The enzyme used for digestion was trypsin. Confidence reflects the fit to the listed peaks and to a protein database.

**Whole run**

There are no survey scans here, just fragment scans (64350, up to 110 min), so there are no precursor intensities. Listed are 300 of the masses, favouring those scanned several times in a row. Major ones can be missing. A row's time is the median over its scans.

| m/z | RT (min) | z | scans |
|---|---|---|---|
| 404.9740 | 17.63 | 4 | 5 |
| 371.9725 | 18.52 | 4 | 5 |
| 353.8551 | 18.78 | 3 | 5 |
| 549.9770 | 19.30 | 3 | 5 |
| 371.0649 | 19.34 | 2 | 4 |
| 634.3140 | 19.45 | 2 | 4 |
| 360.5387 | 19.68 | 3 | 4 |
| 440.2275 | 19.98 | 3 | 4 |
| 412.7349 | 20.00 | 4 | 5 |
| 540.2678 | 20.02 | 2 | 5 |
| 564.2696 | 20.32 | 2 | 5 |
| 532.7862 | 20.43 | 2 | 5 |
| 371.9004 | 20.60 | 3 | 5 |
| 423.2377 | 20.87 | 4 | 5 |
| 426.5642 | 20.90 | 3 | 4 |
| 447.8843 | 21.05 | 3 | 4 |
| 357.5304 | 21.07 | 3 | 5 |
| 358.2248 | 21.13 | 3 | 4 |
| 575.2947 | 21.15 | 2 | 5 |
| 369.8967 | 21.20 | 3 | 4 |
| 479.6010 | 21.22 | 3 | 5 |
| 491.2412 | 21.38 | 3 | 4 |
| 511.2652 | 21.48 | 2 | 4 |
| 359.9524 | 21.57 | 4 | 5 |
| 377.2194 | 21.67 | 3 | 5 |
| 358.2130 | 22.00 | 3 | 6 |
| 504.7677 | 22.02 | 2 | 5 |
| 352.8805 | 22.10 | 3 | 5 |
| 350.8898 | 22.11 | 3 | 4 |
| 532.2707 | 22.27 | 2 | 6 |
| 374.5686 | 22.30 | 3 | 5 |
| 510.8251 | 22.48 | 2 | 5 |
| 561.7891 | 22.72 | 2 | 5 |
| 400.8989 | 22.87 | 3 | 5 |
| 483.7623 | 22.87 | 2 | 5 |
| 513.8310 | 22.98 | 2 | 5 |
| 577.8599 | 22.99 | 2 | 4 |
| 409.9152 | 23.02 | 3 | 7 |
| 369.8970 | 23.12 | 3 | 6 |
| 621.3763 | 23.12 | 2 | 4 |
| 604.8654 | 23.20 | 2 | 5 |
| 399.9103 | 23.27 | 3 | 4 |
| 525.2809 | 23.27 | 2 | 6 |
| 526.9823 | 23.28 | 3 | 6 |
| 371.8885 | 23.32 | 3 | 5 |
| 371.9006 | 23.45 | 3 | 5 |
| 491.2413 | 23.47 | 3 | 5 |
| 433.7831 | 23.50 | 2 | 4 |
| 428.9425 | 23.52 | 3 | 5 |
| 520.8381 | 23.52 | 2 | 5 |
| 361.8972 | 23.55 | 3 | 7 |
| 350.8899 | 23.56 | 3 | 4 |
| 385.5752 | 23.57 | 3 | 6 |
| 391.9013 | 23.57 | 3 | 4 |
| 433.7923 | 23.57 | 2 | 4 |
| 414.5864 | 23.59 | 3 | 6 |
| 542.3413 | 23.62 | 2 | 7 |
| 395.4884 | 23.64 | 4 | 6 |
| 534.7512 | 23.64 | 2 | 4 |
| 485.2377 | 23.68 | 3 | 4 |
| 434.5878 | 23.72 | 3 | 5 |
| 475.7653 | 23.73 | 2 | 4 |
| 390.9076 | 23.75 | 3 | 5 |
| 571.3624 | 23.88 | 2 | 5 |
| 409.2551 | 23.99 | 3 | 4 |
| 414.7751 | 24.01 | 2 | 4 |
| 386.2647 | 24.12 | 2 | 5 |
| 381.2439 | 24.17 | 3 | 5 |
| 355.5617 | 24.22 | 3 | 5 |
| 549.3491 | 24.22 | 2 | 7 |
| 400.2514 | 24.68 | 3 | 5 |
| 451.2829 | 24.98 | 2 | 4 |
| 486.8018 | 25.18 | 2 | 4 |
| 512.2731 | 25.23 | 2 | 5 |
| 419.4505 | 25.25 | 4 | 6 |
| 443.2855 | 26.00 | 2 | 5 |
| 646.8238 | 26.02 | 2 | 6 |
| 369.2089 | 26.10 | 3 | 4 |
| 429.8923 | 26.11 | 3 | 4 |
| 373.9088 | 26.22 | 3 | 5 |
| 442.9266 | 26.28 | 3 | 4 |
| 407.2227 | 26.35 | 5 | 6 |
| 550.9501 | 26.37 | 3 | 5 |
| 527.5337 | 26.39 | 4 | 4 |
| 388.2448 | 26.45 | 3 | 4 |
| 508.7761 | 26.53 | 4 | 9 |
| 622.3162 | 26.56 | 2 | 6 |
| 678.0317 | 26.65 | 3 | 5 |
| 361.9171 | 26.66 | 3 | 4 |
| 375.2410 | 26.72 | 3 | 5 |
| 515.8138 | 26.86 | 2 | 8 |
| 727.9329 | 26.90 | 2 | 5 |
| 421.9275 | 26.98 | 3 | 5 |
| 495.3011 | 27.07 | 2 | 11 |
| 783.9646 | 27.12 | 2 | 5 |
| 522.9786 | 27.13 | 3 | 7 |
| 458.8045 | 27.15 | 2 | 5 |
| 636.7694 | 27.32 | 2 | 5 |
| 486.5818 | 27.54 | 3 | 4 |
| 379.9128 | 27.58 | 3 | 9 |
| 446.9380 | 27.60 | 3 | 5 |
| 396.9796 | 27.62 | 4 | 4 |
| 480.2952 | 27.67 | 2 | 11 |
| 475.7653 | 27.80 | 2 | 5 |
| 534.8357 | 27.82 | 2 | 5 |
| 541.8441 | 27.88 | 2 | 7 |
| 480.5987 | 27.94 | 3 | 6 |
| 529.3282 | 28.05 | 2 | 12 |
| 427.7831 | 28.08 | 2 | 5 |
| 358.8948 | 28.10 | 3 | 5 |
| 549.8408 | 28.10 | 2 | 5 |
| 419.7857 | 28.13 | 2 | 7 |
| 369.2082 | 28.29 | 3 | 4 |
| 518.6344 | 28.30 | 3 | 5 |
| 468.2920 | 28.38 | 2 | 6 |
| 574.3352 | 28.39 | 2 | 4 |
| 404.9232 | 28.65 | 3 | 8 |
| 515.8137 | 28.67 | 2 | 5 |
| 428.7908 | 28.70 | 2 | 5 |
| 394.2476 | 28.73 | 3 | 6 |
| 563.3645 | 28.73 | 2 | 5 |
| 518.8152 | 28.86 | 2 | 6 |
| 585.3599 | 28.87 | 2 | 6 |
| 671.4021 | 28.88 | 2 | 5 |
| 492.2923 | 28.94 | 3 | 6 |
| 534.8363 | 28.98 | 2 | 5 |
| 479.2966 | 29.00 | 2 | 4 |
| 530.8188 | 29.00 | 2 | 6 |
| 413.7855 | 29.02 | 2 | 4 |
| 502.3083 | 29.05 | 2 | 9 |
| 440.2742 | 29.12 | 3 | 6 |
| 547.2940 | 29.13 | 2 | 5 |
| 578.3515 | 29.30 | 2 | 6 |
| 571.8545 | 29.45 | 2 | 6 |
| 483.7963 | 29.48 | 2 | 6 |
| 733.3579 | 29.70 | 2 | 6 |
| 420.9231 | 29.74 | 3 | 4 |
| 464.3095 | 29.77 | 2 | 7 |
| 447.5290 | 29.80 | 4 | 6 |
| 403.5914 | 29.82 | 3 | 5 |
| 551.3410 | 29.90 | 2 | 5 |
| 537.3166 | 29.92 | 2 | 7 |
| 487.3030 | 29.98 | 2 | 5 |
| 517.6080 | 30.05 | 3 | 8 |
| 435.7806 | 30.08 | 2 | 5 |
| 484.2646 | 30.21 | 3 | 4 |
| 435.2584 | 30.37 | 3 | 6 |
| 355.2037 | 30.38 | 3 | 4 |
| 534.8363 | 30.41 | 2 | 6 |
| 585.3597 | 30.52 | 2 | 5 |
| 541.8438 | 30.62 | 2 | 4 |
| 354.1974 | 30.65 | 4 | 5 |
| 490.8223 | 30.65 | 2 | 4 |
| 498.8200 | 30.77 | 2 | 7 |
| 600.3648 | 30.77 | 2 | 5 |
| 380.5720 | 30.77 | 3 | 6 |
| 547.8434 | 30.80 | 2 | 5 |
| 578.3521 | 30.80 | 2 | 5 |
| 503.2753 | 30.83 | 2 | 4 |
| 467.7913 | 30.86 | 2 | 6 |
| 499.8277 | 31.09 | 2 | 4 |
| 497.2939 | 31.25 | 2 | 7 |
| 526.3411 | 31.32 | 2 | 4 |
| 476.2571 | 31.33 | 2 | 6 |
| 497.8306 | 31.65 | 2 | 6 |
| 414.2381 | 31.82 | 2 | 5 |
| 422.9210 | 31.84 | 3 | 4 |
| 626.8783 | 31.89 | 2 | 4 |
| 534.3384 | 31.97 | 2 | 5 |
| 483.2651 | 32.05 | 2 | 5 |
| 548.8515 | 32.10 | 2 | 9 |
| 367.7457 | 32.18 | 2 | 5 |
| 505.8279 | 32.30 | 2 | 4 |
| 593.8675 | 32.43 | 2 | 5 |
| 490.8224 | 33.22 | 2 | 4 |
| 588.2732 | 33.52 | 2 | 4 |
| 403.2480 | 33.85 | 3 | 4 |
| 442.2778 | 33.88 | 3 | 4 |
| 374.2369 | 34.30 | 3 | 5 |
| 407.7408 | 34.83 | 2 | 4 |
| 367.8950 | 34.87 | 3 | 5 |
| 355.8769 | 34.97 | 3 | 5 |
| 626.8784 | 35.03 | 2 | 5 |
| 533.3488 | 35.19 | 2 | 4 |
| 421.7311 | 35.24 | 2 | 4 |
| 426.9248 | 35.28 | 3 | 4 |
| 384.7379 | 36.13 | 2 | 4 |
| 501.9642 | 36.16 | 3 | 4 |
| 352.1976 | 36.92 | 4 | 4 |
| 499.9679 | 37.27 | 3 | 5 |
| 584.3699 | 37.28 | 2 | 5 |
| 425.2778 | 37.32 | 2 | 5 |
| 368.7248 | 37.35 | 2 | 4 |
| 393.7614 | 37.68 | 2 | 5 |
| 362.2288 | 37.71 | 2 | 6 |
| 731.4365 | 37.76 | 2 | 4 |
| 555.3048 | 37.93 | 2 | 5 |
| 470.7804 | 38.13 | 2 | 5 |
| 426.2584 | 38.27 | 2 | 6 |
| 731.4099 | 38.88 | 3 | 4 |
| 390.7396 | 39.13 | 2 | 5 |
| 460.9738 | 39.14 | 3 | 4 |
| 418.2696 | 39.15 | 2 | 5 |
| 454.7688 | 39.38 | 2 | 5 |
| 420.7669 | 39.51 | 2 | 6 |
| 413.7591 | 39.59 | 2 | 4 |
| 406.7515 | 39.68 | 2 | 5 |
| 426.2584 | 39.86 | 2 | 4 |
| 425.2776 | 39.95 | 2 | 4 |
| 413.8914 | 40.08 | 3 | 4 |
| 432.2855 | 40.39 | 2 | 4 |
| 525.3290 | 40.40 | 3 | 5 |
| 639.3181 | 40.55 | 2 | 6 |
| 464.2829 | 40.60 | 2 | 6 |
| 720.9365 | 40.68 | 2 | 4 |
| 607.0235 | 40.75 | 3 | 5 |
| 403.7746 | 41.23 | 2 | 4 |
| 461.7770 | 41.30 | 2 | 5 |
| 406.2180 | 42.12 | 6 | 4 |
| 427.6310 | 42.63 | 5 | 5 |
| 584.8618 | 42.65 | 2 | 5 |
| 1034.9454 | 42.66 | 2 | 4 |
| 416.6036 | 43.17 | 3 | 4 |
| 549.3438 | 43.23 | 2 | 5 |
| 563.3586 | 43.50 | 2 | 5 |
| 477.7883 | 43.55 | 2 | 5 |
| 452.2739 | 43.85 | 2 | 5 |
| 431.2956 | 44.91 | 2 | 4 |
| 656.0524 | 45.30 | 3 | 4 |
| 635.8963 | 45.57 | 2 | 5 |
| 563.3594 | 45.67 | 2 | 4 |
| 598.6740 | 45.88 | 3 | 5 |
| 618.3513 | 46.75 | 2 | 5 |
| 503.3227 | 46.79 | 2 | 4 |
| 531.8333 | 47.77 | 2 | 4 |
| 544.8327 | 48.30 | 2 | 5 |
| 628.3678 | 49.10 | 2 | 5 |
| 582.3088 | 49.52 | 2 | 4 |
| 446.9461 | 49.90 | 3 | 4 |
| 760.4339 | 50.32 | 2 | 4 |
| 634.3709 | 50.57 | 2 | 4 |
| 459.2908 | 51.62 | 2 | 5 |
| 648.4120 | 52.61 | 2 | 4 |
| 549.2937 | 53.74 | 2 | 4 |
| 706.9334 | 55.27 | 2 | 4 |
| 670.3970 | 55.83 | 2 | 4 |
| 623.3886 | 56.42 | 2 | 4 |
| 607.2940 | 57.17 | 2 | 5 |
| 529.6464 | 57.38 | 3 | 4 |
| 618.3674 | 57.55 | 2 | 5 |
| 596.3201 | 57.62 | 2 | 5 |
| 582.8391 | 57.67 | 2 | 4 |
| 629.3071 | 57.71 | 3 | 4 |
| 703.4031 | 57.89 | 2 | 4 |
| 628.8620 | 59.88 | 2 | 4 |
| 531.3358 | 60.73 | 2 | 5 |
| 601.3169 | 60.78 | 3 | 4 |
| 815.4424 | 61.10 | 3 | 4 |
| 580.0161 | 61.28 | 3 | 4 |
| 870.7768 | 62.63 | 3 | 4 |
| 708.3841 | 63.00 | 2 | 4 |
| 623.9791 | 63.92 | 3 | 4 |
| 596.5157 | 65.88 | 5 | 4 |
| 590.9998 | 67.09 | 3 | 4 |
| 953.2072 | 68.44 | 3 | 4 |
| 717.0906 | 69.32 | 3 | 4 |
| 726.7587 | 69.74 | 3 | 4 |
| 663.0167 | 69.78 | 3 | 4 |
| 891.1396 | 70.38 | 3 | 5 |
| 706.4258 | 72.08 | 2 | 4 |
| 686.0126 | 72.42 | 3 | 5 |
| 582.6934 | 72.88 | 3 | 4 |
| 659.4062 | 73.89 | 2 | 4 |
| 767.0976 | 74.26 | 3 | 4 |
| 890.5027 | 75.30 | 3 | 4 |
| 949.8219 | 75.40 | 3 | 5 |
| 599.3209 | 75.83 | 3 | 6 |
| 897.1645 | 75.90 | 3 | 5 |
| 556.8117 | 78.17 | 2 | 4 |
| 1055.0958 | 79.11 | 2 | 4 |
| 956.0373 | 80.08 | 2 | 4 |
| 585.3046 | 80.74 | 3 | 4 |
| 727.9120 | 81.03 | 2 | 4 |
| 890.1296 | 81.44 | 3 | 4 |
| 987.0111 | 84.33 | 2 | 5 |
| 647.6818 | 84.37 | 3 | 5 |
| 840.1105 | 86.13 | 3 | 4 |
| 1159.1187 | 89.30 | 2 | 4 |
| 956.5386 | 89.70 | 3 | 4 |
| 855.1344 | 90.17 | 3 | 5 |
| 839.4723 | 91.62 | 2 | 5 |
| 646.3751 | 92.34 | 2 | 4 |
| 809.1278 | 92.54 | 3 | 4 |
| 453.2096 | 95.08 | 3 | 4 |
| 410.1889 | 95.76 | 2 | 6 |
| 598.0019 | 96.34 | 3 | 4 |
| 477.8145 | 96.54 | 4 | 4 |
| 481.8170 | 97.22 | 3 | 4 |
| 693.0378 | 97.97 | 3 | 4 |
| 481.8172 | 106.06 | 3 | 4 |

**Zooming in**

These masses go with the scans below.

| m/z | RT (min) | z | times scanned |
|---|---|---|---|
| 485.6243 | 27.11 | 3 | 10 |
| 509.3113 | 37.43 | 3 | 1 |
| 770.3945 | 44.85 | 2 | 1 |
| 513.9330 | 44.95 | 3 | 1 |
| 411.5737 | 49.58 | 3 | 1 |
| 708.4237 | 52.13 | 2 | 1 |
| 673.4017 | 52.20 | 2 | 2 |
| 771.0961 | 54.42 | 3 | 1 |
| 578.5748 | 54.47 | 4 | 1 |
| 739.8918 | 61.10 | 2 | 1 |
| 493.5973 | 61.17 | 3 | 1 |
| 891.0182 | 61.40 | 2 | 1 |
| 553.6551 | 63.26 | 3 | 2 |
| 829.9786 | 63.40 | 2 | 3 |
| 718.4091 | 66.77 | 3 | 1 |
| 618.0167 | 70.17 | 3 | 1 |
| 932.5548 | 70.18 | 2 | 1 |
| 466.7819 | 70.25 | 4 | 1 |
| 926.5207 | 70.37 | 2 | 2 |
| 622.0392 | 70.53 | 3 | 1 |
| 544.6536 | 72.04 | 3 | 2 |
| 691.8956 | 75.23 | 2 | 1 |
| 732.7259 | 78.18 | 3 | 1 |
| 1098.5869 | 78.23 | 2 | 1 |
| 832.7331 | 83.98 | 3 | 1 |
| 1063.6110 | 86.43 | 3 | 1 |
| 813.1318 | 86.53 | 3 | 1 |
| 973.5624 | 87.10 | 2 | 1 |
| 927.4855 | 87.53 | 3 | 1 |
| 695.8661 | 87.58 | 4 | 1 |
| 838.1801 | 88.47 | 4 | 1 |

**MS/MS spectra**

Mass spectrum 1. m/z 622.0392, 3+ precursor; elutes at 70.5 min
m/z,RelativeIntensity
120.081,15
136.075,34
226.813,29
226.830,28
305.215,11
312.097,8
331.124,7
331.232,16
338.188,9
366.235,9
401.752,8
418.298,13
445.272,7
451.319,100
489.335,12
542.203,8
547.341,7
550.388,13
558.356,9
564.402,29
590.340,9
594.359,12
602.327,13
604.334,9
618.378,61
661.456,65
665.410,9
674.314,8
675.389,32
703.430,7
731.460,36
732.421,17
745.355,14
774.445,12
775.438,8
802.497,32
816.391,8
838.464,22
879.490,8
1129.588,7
Labelled peaks: y1 451.319, y2 564.402, y3 661.456, y3^2 331.232, b1 418.298, b2 489.335, b3 618.378, b4 731.460, b5 802.497, TDN internal 331.124, intact tag 305.215
ID: [TMTpro]-IAEIATDNAPIK[TMTpro]
Probability: 0.99
Next best: -

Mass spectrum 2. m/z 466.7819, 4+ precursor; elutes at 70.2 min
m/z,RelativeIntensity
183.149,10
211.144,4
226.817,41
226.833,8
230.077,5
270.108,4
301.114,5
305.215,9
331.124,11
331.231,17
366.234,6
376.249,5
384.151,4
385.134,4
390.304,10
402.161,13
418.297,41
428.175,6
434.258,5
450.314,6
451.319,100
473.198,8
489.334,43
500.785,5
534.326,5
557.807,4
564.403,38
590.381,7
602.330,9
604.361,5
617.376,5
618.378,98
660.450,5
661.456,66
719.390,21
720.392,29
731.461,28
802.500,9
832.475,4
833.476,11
The same neutral mass as scan 1, at another charge and at about the same time. Recurring here: scan 1's b2, b3, b4, b5, y1, y2, y3 and y3^2.
Labelled peaks: y1 451.319, y2 564.403, y3 661.456, y3^2 331.231, b1 418.297, b2 489.334, b3 618.378, b4 731.461, b5 802.500, a1 390.304, a3 590.381, PI-28 internal 183.149, PI internal 211.144, DN internal 230.077, DNA internal 301.114, TDN internal 331.124, ATDN internal 402.161, intact tag 305.215
ID: [TMTpro]-IAEIATDNAPIK[TMTpro]
Probability: 0.99
Next best: -

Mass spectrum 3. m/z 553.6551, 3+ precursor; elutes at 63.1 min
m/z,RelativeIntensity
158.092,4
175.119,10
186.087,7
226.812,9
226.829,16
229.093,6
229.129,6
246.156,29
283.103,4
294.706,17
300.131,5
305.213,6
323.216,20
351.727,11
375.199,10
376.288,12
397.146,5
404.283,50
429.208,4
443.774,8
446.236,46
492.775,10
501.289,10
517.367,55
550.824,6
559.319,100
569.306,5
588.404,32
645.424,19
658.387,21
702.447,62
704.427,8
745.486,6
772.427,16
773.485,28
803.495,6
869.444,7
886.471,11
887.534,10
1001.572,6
Labelled peaks: y1 175.119, y2 246.156, y3 375.199, y4 446.236, y5 559.319, y6 658.387, y7 772.427, y8 886.471, b1 404.283, b2 517.367, b3 588.404, b4 645.424, b5 702.447, b6 773.485, b7 887.534, b8 1001.572, y1-17 158.092, y2-17 229.129, y4-17 429.208, y8-17 869.444, a1 376.288, a6 745.486, AN internal 186.087, NN internal 229.093, ANN internal 300.131, intact tag 305.213
ID: [TMTpro]-VIAGGANNVLAEAR
Probability: 0.99
Next best: -

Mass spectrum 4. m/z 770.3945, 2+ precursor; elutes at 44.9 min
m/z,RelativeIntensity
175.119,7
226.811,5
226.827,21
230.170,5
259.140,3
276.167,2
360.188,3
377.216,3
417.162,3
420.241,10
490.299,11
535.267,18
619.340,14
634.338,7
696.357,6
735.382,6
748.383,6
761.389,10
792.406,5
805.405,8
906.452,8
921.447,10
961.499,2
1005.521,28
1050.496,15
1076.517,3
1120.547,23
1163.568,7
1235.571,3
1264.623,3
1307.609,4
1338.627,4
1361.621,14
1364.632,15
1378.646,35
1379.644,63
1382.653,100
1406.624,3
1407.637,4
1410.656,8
Labelled peaks: y1 175.119, y2 276.167, y3 377.216, y4 490.299, y5 619.340, y6 748.383, y7 805.405, y8 906.452, y9 1005.521, y10 1120.547, b1 420.241, b2 535.267, b3 634.338, b4 735.382, b5 792.406, b6 921.447, b7 1050.496, b8 1163.568, b9 1264.623, y2-17 259.140, y3-17 360.188, precursor-18^2 761.389, TGEE internal 417.162
ID: [TMTpro]-DDVTGEELTTR
Probability: 0.99
Next best: -

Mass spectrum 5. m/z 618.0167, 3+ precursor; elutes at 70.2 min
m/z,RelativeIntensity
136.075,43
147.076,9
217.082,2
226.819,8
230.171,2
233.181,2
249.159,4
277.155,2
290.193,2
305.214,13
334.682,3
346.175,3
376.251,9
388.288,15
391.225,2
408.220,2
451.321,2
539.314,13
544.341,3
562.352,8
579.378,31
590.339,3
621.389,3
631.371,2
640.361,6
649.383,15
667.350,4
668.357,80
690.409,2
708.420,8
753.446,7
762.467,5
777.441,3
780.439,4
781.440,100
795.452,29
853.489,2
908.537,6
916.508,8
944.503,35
Labelled peaks: y1 147.076, y2 579.378, y2^2 290.193, y3 708.420, y4 795.452, y5 908.537, b1 376.251, b2 539.314, b3 668.357, b4 781.440, b5 944.503, b9^2 853.489, y2-17 562.352, y3-18 690.409, y4-18 777.441, a3 640.361, a4 753.446, a5 916.508, SE internal 217.082, LY-28 internal 249.159, LY internal 277.155, SEK[TMTpro]-18 internal 631.371, SEK[TMTpro] internal 649.383, LSEK[TMTpro] internal 762.467, immonium Y 136.075, intact tag 305.214
ID: [TMTpro]-AYELYLSEK[TMTpro]Q
Probability: 0.99
Next best: -

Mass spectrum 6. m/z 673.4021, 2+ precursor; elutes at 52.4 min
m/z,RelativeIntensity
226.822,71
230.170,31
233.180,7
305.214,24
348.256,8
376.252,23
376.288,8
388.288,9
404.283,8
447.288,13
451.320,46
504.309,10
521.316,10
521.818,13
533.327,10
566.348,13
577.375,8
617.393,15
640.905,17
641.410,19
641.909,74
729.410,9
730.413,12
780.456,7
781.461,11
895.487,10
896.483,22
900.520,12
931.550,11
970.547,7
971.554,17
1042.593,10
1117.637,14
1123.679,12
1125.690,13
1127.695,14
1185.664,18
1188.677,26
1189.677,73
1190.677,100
Labelled peaks: y1 451.320, y2 566.348, y3 729.410, y6 970.547, b1 376.252, b2 447.288, b3 504.309, b4 617.393, b5 780.456, b6 895.487, a1 348.256, intact tag 305.214
ID: [TMTpro]-AAGLYDK[TMTpro]
Probability: 0.99
Next best: -

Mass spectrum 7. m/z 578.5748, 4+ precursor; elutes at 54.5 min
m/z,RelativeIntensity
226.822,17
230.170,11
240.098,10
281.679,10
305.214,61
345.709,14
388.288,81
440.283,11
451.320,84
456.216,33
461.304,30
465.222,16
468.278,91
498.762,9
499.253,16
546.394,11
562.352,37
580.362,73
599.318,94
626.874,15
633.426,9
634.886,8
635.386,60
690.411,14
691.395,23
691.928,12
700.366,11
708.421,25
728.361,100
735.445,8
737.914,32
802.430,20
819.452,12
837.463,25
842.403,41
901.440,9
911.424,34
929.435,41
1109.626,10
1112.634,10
Labelled peaks: y1 451.320, y2 580.362, y3 708.421, y4 837.463, y5^2 635.386, y6^2 691.928, y7^2 735.445, b1 468.278, b2 599.318, b3 728.361, b4 842.403, b5 929.435, b7^2 737.914, b8^2 802.430, y2-18 562.352, y2-18^2 281.679, y3-18 690.411, y3-17 691.395, y3-18^2 345.709, y4-18 819.452, y5-17^2 626.874, b5-18 911.424, a1 440.283, a3 700.366, a5 901.440, LK[TMTpro] internal 546.394, SLK[TMTpro] internal 633.426, intact tag 305.214
ID: [TMTpro]-YMENSLK[TMTpro]EQEK[TMTpro]
Probability: 0.99
Next best: -

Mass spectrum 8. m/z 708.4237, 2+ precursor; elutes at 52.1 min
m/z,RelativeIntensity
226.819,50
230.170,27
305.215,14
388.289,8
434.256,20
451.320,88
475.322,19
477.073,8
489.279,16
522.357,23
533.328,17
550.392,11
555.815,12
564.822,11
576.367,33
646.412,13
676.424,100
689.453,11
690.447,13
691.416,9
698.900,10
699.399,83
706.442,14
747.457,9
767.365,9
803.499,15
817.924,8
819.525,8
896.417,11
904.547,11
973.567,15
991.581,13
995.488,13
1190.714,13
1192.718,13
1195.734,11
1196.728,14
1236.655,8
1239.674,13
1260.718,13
Labelled peaks: y1 451.320, b1 434.256, b2 533.328, b3 646.412, b4 747.457, y4-64 706.442, y5-64 819.525, precursor-64^2 676.424, intact tag 305.215
ID: [TMTpro]-EVLTAM[Oxidation]K[TMTpro]
Probability: 0.95
Next best: -

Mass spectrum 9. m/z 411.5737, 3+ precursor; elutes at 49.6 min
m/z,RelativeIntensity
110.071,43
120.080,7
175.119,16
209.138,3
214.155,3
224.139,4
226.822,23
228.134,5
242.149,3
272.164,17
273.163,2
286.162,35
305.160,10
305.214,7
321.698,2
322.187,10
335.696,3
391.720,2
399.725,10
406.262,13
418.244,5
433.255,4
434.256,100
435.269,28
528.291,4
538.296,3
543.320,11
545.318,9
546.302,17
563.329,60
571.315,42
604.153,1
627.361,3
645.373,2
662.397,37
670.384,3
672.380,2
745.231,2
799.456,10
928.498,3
Labelled peaks: y1 175.119, y2 322.187, y3 435.269, y4 563.329, y5 662.397, y6 799.456, b1 434.256, b2 571.315, b2^2 286.162, b3 670.384, b3^2 335.696, b4^2 399.725, y2-17 305.160, y3-17 418.244, y4-18 545.318, y4-17 546.302, y5-17 645.373, y6-17^2 391.720, a1 406.262, a2 543.320, QL-28 internal 214.155, VQ internal 228.134, QL internal 242.149, immonium H 110.071, immonium F 120.080, intact tag 305.214
ID: [TMTpro]-EHVQLFR
Probability: 0.99
Next best: -

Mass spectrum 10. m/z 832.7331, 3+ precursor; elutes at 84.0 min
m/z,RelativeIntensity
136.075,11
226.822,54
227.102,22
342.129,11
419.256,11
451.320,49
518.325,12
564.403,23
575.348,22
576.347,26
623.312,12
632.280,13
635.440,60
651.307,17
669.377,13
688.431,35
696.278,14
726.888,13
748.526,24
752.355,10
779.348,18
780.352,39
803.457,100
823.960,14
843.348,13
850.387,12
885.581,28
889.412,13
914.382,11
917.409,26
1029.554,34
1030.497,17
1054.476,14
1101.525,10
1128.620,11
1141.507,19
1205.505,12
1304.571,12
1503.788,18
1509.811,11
Labelled peaks: y6 696.278, y7 843.348, y8 914.382, y11 1205.505, b1 419.256, b2 518.325, b3 575.348, b4 688.431, b5 803.457, b7 1029.554, b8 1128.620, y6-64 632.280, y7-64 779.348, y8-64 850.387, y10-64 1054.476, y11-64 1141.507, y12-64 1304.571, DPE internal 342.129, immonium Y 136.075
ID: [TMTpro]-NVGIDPEVYSGFAFGMGM[Oxidation]ER
Probability: 0.65
Next best: [TMTpro]-NVGIDPEVYSGFAFGM[Oxidation]GMER (0.35)
The site of the modification is ambiguous.

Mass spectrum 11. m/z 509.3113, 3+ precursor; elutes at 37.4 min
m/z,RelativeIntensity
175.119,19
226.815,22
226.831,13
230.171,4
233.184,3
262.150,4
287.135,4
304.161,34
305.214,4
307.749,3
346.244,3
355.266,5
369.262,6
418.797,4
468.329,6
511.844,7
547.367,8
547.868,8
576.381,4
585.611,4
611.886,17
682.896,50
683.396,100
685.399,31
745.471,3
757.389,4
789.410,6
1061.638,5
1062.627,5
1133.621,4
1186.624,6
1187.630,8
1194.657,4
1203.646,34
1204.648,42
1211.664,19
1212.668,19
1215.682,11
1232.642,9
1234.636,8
Labelled peaks: y1 175.119, y2 304.161, y7 789.410, b1^2 369.262, b2^2 418.797, b3^2 468.329, b4^2 511.844, b5^2 547.367, b6^2 611.886, y2-17 287.135, intact tag 305.214, b5^2+i 547.868
ID: [TMTpro]-K[TMTpro]VVSAEER
Probability: 0.99
Next best: -

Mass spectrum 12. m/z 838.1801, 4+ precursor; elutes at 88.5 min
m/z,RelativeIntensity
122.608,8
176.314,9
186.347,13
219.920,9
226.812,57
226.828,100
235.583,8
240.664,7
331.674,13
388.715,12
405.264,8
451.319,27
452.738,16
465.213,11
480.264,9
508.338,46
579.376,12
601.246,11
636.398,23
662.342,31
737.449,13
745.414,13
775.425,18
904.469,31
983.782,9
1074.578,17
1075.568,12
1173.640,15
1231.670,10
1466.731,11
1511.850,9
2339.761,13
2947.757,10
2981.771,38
Labelled peaks: y1 451.319, y2 508.338, y3 579.376, y4 636.398, y5 737.449, y12 1466.731, b4 662.342, b5 775.425, b6 904.469, b8 1074.578, b9 1173.640, GPYF internal 465.213, PTASED internal 601.246
ID: [TMTpro]-GNEGLELGVGPYFVFPTASEDETGAGK[TMTpro]
Probability: 0.90
Next best: -

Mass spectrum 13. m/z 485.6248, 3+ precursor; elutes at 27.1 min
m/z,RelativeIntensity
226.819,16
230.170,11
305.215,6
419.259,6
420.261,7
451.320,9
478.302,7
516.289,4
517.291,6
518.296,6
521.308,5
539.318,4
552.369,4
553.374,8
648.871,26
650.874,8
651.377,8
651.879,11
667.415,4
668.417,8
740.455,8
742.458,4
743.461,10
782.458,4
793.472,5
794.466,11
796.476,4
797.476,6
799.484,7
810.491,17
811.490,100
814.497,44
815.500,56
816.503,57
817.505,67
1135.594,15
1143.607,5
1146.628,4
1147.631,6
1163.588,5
Labelled peaks: none made
ID: no confident match

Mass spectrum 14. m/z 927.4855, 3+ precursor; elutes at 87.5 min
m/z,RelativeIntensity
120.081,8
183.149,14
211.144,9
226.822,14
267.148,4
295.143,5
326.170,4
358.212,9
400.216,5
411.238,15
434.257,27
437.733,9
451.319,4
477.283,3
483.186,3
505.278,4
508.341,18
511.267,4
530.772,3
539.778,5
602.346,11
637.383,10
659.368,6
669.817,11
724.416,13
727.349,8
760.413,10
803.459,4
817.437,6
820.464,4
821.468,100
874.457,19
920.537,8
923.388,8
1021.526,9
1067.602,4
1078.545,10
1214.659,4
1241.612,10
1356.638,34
Labelled peaks: y1 451.319, y2 508.341, y3 637.383, y4 724.416, y5 821.468, y5^2 411.238, y6 920.537, y7 1067.602, b1 434.257, b3 602.346, b4 659.368, b5 760.413, b6 817.437, b7 874.457, b8 1021.526, b9 1078.545, b10 1241.612, b11 1356.638, y5-18 803.459, PI-28 internal 183.149, PI internal 211.144, FF-28 internal 267.148, FF internal 295.143, DPI internal 326.170, PIF internal 358.212, FGYD internal 483.186, PIFF internal 505.278, immonium F 120.081
ID: [TMTpro]-EPAGTGGFGYDPIFFVPSEGK[TMTpro]
Probability: 0.99
Next best: -

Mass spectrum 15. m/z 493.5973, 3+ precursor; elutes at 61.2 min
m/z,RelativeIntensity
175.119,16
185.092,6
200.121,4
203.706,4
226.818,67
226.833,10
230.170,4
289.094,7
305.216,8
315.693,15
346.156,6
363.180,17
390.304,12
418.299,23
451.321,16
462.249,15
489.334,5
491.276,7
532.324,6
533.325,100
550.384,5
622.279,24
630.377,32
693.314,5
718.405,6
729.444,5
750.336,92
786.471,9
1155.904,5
Labelled peaks: y1 175.119, y3 363.180, y4 462.249, y5 622.279, y6 693.314, y7 750.336, b1 418.299, b2 533.325, b3 630.377, b4 729.444, b5 786.471, y3-17 346.156, a1 390.304, GAC[Carbamidomethyl] internal 289.094, intact tag 305.216
ID: [TMTpro]-IDPVGAC[Carbamidomethyl]VGMR
Probability: 0.99
Next best: -

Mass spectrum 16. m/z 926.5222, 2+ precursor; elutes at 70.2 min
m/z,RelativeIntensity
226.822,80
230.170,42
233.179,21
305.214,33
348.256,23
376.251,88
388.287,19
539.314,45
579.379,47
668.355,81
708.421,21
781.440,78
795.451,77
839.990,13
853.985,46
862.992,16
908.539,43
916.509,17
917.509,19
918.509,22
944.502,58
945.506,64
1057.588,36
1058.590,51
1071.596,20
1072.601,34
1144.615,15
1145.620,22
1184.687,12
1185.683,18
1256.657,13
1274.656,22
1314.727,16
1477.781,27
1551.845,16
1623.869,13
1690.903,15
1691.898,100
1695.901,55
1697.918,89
Same neutral mass as scan 5, in a different charge state and at about the same time. Recurring here: scan 5's b2, b3, b4, b5, y2, y3, y4 and y5.
Labelled peaks: y2 579.379, y3 708.421, y4 795.451, y5 908.539, y6 1071.596, y7 1184.687, b1 376.251, b2 539.314, b3 668.355, b4 781.440, b5 944.502, b6 1057.588, b7 1144.615, a1 348.256, a5 916.509, precursor-18^2 917.509, intact tag 305.214, b5+i 945.506
ID: [TMTpro]-AYELYLSEK[TMTpro]Q
Probability: 0.99
Next best: -

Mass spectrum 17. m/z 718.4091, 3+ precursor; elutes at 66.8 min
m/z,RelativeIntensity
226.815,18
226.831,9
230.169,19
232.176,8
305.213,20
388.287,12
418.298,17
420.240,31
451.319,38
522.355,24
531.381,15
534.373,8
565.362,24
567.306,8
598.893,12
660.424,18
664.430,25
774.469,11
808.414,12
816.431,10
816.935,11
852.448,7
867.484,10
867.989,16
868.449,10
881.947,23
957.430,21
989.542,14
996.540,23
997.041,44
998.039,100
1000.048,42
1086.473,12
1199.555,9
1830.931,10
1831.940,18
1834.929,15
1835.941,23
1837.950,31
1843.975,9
Labelled peaks: y1 451.319, y2 522.355, y4^2 534.373, y5^2 598.893, y10^2 867.484, b1 420.240, b2 567.306, b6 957.430, b7 1086.473, b8 1199.555, b9^2 816.431, intact tag 305.213, b9^2+i 816.935, y10^2+i 867.989
ID: [TMTpro]-DFGSMDELK[TMTpro]AK[TMTpro]
Probability: 0.99
Next best: -

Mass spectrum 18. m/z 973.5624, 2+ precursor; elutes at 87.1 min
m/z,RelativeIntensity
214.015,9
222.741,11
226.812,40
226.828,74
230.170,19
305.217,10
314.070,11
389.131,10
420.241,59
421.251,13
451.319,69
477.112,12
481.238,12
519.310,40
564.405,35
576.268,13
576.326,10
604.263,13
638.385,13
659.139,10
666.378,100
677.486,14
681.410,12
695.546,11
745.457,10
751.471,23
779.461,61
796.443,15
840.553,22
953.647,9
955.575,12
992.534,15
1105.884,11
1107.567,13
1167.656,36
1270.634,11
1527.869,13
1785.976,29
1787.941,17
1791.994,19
Labelled peaks: y1 451.319, y2 564.405, y3 677.486, y4 840.553, y5 955.575, y7 1167.656, b1 420.241, b2 519.310, b3 666.378, b4 779.461, a3 638.385, a4 751.471, PDDYL internal 604.263
ID: [TMTpro]-DVFLPDDYLIK[TMTpro]
Probability: 0.99
Next best: -

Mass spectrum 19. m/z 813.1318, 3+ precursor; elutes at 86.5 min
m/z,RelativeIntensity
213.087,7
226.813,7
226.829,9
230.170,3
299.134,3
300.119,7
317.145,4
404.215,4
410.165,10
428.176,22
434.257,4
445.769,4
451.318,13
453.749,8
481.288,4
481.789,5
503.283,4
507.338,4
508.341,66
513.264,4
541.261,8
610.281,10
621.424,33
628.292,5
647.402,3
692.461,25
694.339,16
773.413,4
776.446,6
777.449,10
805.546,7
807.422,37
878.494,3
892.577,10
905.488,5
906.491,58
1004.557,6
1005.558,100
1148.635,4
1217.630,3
Labelled peaks: y1 451.318, y2 508.341, y3 621.424, y4 692.461, y5 805.546, y6 892.577, b1 434.257, b3 694.339, b4 807.422, b5 906.491, b6 1005.558, b8 1217.630, a5 878.494, PD internal 213.087, PDS internal 300.119, PDSQ internal 428.176, PDSQL internal 541.261, PDSQLS internal 628.292
ID: [TMTpro]-EMEIVVPDSQLSLAIGK[TMTpro]
Probability: 0.99
Next best: -

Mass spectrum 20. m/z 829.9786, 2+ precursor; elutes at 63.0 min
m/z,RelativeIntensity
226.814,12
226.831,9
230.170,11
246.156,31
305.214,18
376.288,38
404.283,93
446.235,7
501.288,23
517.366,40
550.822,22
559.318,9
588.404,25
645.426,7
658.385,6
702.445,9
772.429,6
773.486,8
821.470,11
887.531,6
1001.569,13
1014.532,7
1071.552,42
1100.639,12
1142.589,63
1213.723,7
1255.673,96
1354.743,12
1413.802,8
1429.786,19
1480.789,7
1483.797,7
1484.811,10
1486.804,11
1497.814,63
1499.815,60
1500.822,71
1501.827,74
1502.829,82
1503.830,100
The same neutral mass as scan 3, in a different charge state and at about the same time. Shared peaks include that scan's b6, b7, b8, y2, y4, y5, y6 and y7.
Labelled peaks: y2 246.156, y4 446.235, y5 559.318, y6 658.385, y7 772.429, y10 1014.532, y11 1071.552, y12 1142.589, y13 1255.673, b1 404.283, b2 517.366, b3 588.404, b4 645.426, b5 702.445, b6 773.486, b7 887.531, b8 1001.569, b9 1100.639, b10 1213.723, b12 1413.802, a1 376.288, precursor-17^2 821.470, intact tag 305.214
ID: [TMTpro]-VIAGGANNVLAEAR
Probability: 0.99
Next best: -

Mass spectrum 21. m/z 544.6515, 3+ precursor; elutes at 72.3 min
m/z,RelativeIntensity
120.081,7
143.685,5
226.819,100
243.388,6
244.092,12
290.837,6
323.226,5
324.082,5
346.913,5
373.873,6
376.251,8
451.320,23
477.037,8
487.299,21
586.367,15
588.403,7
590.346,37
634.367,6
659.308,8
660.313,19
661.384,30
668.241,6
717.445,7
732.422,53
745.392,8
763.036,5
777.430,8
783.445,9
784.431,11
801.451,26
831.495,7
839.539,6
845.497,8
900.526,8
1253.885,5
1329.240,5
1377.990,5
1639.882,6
Labelled peaks: y4 487.299, y5 586.367, y7 801.451, y8 900.526, b1 376.251, b3 590.346, b4 661.384, b5 732.422, b6 831.495, y7-18 783.445, y7-17 784.431
ID: [TMTpro]-AVDAAVNTVAQIR
Probability: 0.99
Next best: -

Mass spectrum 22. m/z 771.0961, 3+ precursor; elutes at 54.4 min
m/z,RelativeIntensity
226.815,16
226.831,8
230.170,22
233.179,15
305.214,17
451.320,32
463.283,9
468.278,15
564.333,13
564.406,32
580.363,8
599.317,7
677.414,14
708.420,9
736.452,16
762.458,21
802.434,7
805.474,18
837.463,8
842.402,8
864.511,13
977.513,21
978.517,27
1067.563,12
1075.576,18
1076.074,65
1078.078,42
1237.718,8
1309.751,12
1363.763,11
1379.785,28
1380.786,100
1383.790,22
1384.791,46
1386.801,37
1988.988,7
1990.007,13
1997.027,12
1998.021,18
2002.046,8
The same neutral mass as scan 7, in a different charge state and at about the same time. The peaks in common include that scan's b1, b2, b4, b8^2, y1, y2, y3 and y4.
Labelled peaks: y1 451.320, y2 580.363, y3 708.420, y4 837.463, b1 468.278, b2 599.317, b4 842.402, b8^2 802.434, intact tag 305.214
ID: [TMTpro]-YMENSLK[TMTpro]EQEK[TMTpro]
Probability: 0.90
Next best: -
Likely co-fragmented peptide: [TMTpro]-GTTLQGDLK[TMTpro], charge 2, m/z 770.96; its peaks: b2 463.283, b3 564.333, y2 564.406, b4 677.414, y4 736.452, b5 805.474, y5 864.511

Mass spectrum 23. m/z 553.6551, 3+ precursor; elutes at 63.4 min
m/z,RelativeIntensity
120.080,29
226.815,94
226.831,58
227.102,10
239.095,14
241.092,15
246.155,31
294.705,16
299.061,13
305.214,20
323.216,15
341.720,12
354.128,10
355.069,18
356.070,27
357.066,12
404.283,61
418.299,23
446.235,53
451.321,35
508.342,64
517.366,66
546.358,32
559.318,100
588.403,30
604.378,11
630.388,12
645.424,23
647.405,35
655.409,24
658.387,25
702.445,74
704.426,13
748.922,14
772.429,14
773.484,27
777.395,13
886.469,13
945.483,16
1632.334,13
Same precursor as scan 3 and at about the same time. Recurring here: that scan's b5, b6, y2, y4, y5, y6, y7 and y8.
Labelled peaks: y2 246.155, y4 446.235, y5 559.318, y6 658.387, y7 772.429, y8 886.469, b1 404.283, b2 517.366, b3 588.403, b4 645.424, b5 702.445, b6 773.484, intact tag 305.214
ID: [TMTpro]-VIAGGANNVLAEAR
Probability: 0.99
Next best: -

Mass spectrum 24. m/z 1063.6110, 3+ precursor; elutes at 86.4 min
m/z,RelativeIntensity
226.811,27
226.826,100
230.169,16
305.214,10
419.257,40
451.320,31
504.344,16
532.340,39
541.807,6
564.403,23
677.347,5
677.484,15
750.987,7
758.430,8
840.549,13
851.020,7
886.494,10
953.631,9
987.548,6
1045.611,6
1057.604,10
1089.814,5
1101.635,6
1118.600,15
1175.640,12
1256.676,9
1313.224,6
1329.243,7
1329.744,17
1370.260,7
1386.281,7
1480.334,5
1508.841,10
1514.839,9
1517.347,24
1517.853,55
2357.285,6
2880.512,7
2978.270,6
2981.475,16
Labelled peaks: y1 451.320, y2 564.403, y3 677.484, y4 840.549, y5 953.631, y7^2 750.987, y9^2 851.020, y14^2 1101.635, y19^2 1329.243, b1 419.257, b2 532.340, b4 758.430, b6 886.494, b7 987.548, b16^2 1118.600, b18^2 1256.676, b19^2 1313.224, a2 504.344, precursor-18^3 1057.604, intact tag 305.214, y19^2+i 1329.744
ID: [TMTpro]-NLPEGATLTASQ[Deamidated]AEK[TMTpro]DLYLLK[TMTpro]
Probability: 0.90
Next best: -

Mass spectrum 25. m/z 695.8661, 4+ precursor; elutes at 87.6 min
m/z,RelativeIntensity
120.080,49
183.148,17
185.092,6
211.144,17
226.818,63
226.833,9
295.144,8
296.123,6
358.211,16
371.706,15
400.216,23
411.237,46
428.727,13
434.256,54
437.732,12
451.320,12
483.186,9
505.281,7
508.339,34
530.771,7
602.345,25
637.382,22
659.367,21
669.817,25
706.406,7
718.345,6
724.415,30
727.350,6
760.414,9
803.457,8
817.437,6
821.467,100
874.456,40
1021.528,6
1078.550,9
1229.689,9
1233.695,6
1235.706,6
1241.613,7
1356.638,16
The same neutral mass as scan 14, at another charge and at about the same time. Recurring here: scan 14's b10, b11, y1, y2, y3, y4, y5 and y5^2.
Labelled peaks: y1 451.320, y2 508.339, y3 637.382, y4 724.415, y5 821.467, y5^2 411.237, b1 434.256, b3 602.345, b4 659.367, b5 760.414, b6 817.437, b7 874.456, b8 1021.528, b9 1078.550, b10 1241.613, b11 1356.638, y4-18 706.406, y5-18 803.457, PI-28 internal 183.148, PS internal 185.092, PI internal 211.144, FF internal 295.144, PIF internal 358.211, FGYD internal 483.186, PIFF internal 505.281, immonium F 120.080
ID: [TMTpro]-EPAGTGGFGYDPIFFVPSEGK[TMTpro]
Probability: 0.99
Next best: -

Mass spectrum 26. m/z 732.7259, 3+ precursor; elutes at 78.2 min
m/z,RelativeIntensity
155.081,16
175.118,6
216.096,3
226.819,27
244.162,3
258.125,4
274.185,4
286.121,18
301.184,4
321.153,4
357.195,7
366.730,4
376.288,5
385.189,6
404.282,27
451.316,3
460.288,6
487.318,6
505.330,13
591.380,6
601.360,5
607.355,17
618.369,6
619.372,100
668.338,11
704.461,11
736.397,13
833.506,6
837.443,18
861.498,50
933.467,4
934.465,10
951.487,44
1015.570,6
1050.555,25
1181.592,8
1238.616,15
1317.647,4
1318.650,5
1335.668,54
Labelled peaks: y1 175.118, y2 274.185, y4 460.288, y5 607.355, y6 736.397, y7 837.443, y8 951.487, y9 1050.555, y10 1181.592, y11 1238.616, y12 1335.668, y12^2 668.338, b1 404.282, b2 505.330, b3 619.372, b5 861.498, b7 1015.570, y8-17 934.465, y12-18 1317.647, y12-17 1318.650, b2-18 487.318, b3-18 601.360, a1 376.288, a3 591.380, a5 833.506, PG internal 155.081, TN internal 216.096, PGM internal 286.121, PGMV internal 385.189
ID: [TMTpro]-VTNIEPGMVNTEFSVVR
Probability: 0.99
Next best: -

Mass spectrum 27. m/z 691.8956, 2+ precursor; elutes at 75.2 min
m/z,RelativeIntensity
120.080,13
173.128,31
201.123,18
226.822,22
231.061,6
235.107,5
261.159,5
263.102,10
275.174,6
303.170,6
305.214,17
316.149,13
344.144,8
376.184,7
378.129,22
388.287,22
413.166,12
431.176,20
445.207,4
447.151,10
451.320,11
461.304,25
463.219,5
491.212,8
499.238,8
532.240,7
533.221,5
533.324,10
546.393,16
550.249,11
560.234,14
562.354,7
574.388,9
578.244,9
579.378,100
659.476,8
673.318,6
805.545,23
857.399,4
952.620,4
Labelled peaks: y2 579.378, y4 805.545, y5 952.620, b2 201.123, b3 316.149, b4 431.176, b5 578.244, y2-17 562.354, b4-18 413.166, b5-18 560.234, b6-18 673.318, a2 173.128, a5 550.249, DD internal 231.061, DF-28 internal 235.107, FL internal 261.159, DF internal 263.102, LDD internal 344.144, DFL internal 376.184, DDF internal 378.129, LDDF internal 491.212, IK[TMTpro] internal 546.393, LIK[TMTpro] internal 659.476, immonium F 120.080, intact tag 305.214
ID: SLDDFLIK[TMTpro]Q
Probability: 0.98
Next best: -

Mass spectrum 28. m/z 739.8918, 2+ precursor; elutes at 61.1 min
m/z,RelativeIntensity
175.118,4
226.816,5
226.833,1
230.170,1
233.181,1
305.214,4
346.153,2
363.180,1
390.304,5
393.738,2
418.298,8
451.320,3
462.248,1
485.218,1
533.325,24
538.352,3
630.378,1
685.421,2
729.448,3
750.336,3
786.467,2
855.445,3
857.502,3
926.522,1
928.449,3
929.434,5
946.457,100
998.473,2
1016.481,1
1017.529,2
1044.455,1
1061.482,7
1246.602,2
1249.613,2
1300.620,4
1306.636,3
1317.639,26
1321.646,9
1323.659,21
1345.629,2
Same neutral mass as scan 15, in a different charge state and at about the same time. Recurring here: that scan's b2, b3, b4, b5, y1, y3, y4 and y7.
Labelled peaks: y1 175.118, y3 363.180, y4 462.248, y7 750.336, y9 946.457, y10 1061.482, b1 418.298, b2 533.325, b3 630.378, b4 729.448, b5 786.467, b6 857.502, b7 1017.529, y3-17 346.153, y9-17 929.434, y10-17 1044.455, a1 390.304, PVGAC[Carbamidomethyl] internal 485.218, intact tag 305.214
ID: [TMTpro]-IDPVGAC[Carbamidomethyl]VGMR
Probability: 0.99
Next best: -

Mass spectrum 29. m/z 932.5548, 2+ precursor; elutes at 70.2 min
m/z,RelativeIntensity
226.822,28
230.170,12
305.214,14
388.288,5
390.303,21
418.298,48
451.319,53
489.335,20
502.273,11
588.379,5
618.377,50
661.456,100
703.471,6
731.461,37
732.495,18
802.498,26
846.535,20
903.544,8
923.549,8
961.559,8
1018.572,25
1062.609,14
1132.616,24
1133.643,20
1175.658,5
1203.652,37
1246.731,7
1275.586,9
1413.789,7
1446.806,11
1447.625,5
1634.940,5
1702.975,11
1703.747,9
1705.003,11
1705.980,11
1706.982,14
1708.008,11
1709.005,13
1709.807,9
The same neutral mass as scan 1, at another charge and at about the same time. Shared peaks include scan 1's b1, b2, b3, b4, b5, y1 and y3.
Labelled peaks: y1 451.319, y3 661.456, y4 732.495, y5 846.535, y6 961.559, y7 1062.609, y8 1133.643, y9 1246.731, y11 1446.806, b1 418.298, b2 489.335, b3 618.377, b4 731.461, b5 802.498, b6 903.544, b7 1018.572, b8 1132.616, b9 1203.652, b11 1413.789, a1 390.303, a9 1175.658, precursor-18^2 923.549, intact tag 305.214
ID: [TMTpro]-IAEIATDNAPIK[TMTpro]
Probability: 0.99
Next best: -

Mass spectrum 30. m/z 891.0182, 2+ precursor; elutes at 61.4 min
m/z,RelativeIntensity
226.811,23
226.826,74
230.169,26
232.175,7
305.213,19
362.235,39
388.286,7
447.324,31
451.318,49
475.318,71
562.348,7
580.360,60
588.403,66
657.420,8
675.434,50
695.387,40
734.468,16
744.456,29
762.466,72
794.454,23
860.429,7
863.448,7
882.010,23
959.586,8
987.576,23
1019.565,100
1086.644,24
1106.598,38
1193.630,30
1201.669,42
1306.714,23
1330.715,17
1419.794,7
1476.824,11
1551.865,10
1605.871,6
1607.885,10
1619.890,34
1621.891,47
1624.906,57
Labelled peaks: y1 451.318, y2 580.360, y3 695.387, y4 794.454, y6 1019.565, y7 1106.598, y8 1193.630, y9 1306.714, y10 1419.794, b1 362.235, b2 475.318, b3 588.403, b4 675.434, b5 762.466, b7 987.576, b8 1086.644, b9 1201.669, b10 1330.715, y2-18 562.348, b4-18 657.420, b5-18 744.456, a2 447.324, a5 734.468, a7 959.586, precursor-18^2 882.010, intact tag 305.213
ID: [TMTpro]-GILSSPQVDEK[TMTpro]
Probability: 0.99
Next best: -

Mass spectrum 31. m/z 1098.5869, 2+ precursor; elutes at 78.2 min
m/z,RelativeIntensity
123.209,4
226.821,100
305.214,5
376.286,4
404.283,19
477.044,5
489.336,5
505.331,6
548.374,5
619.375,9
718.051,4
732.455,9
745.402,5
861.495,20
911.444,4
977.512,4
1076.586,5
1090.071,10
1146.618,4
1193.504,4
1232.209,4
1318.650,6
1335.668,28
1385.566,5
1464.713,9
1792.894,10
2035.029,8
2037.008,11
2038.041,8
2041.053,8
The same neutral mass as scan 26, at another charge and at about the same time. The peaks in common include scan 26's b1, b2, b3, b5 and y12.
Labelled peaks: y12 1335.668, y13 1464.713, y16 1792.894, b1 404.283, b2 505.331, b3 619.375, b4 732.455, b5 861.495, b8 1146.618, y12-17 1318.650, a1 376.286, precursor-17^2 1090.071, intact tag 305.214
ID: [TMTpro]-VTNIEPGMVNTEFSVVR
Probability: 0.90
Next best: -

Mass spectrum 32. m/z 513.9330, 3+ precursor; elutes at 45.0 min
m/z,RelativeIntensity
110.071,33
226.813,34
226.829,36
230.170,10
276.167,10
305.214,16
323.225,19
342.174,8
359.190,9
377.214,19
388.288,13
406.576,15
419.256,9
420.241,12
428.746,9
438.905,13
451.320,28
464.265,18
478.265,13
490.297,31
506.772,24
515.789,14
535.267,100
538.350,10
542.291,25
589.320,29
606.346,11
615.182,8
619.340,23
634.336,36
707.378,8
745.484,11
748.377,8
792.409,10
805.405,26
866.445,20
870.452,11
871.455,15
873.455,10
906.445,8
Same neutral mass as scan 4, at another charge and at about the same time. Shared peaks include scan 4's b5, y2, y3, y4, y5, y6, y7 and y8.
Labelled peaks: y2 276.167, y3 377.214, y4 490.297, y5 619.340, y6 748.377, y7 805.405, y8 906.445, b1 420.241, b2 535.267, b3 634.336, b5 792.409, a3 606.346, intact tag 305.214
ID: [TMTpro]-DDVTGEELTTR
Probability: 0.99
Next best: -

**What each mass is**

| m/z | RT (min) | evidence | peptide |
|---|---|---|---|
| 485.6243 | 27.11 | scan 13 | no label |
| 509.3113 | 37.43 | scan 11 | [TMTpro]-K[TMTpro]VVSAEER |
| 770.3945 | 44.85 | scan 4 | [TMTpro]-DDVTGEELTTR |
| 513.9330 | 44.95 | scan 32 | [TMTpro]-DDVTGEELTTR |
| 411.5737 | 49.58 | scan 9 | [TMTpro]-EHVQLFR |
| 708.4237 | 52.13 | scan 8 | [TMTpro]-EVLTAM[Oxidation]K[TMTpro] |
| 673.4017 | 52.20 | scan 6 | [TMTpro]-AAGLYDK[TMTpro] |
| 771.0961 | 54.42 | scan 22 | [TMTpro]-YMENSLK[TMTpro]EQEK[TMTpro] |
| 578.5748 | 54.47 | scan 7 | [TMTpro]-YMENSLK[TMTpro]EQEK[TMTpro] |
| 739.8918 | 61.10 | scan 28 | [TMTpro]-IDPVGAC[Carbamidomethyl]VGMR |
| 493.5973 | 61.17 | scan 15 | [TMTpro]-IDPVGAC[Carbamidomethyl]VGMR |
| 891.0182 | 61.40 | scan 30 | [TMTpro]-GILSSPQVDEK[TMTpro] |
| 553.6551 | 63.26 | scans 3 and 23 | [TMTpro]-VIAGGANNVLAEAR |
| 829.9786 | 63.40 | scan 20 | [TMTpro]-VIAGGANNVLAEAR |
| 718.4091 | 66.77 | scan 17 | [TMTpro]-DFGSMDELK[TMTpro]AK[TMTpro] |
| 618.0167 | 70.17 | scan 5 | [TMTpro]-AYELYLSEK[TMTpro]Q |
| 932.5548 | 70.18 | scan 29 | [TMTpro]-IAEIATDNAPIK[TMTpro] |
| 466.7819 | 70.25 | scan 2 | [TMTpro]-IAEIATDNAPIK[TMTpro] |
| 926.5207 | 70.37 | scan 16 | [TMTpro]-AYELYLSEK[TMTpro]Q |
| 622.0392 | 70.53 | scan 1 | [TMTpro]-IAEIATDNAPIK[TMTpro] |
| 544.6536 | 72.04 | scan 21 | [TMTpro]-AVDAAVNTVAQIR |
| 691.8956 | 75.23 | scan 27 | SLDDFLIK[TMTpro]Q |
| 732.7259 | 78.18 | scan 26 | [TMTpro]-VTNIEPGMVNTEFSVVR |
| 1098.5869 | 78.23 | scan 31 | [TMTpro]-VTNIEPGMVNTEFSVVR |
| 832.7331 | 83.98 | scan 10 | [TMTpro]-NVGIDPEVYSGFAFGMGM[Oxidation]ER (site uncertain) |
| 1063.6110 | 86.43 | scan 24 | [TMTpro]-NLPEGATLTASQ[Deamidated]AEK[TMTpro]DLYLLK[TMTpro] |
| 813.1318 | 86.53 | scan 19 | [TMTpro]-EMEIVVPDSQLSLAIGK[TMTpro] |
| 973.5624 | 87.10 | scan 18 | [TMTpro]-DVFLPDDYLIK[TMTpro] |
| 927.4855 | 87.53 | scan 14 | [TMTpro]-EPAGTGGFGYDPIFFVPSEGK[TMTpro] |
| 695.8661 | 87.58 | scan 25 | [TMTpro]-EPAGTGGFGYDPIFFVPSEGK[TMTpro] |
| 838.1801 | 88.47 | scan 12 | [TMTpro]-GNEGLELGVGPYFVFPTASEDETGAGK[TMTpro] |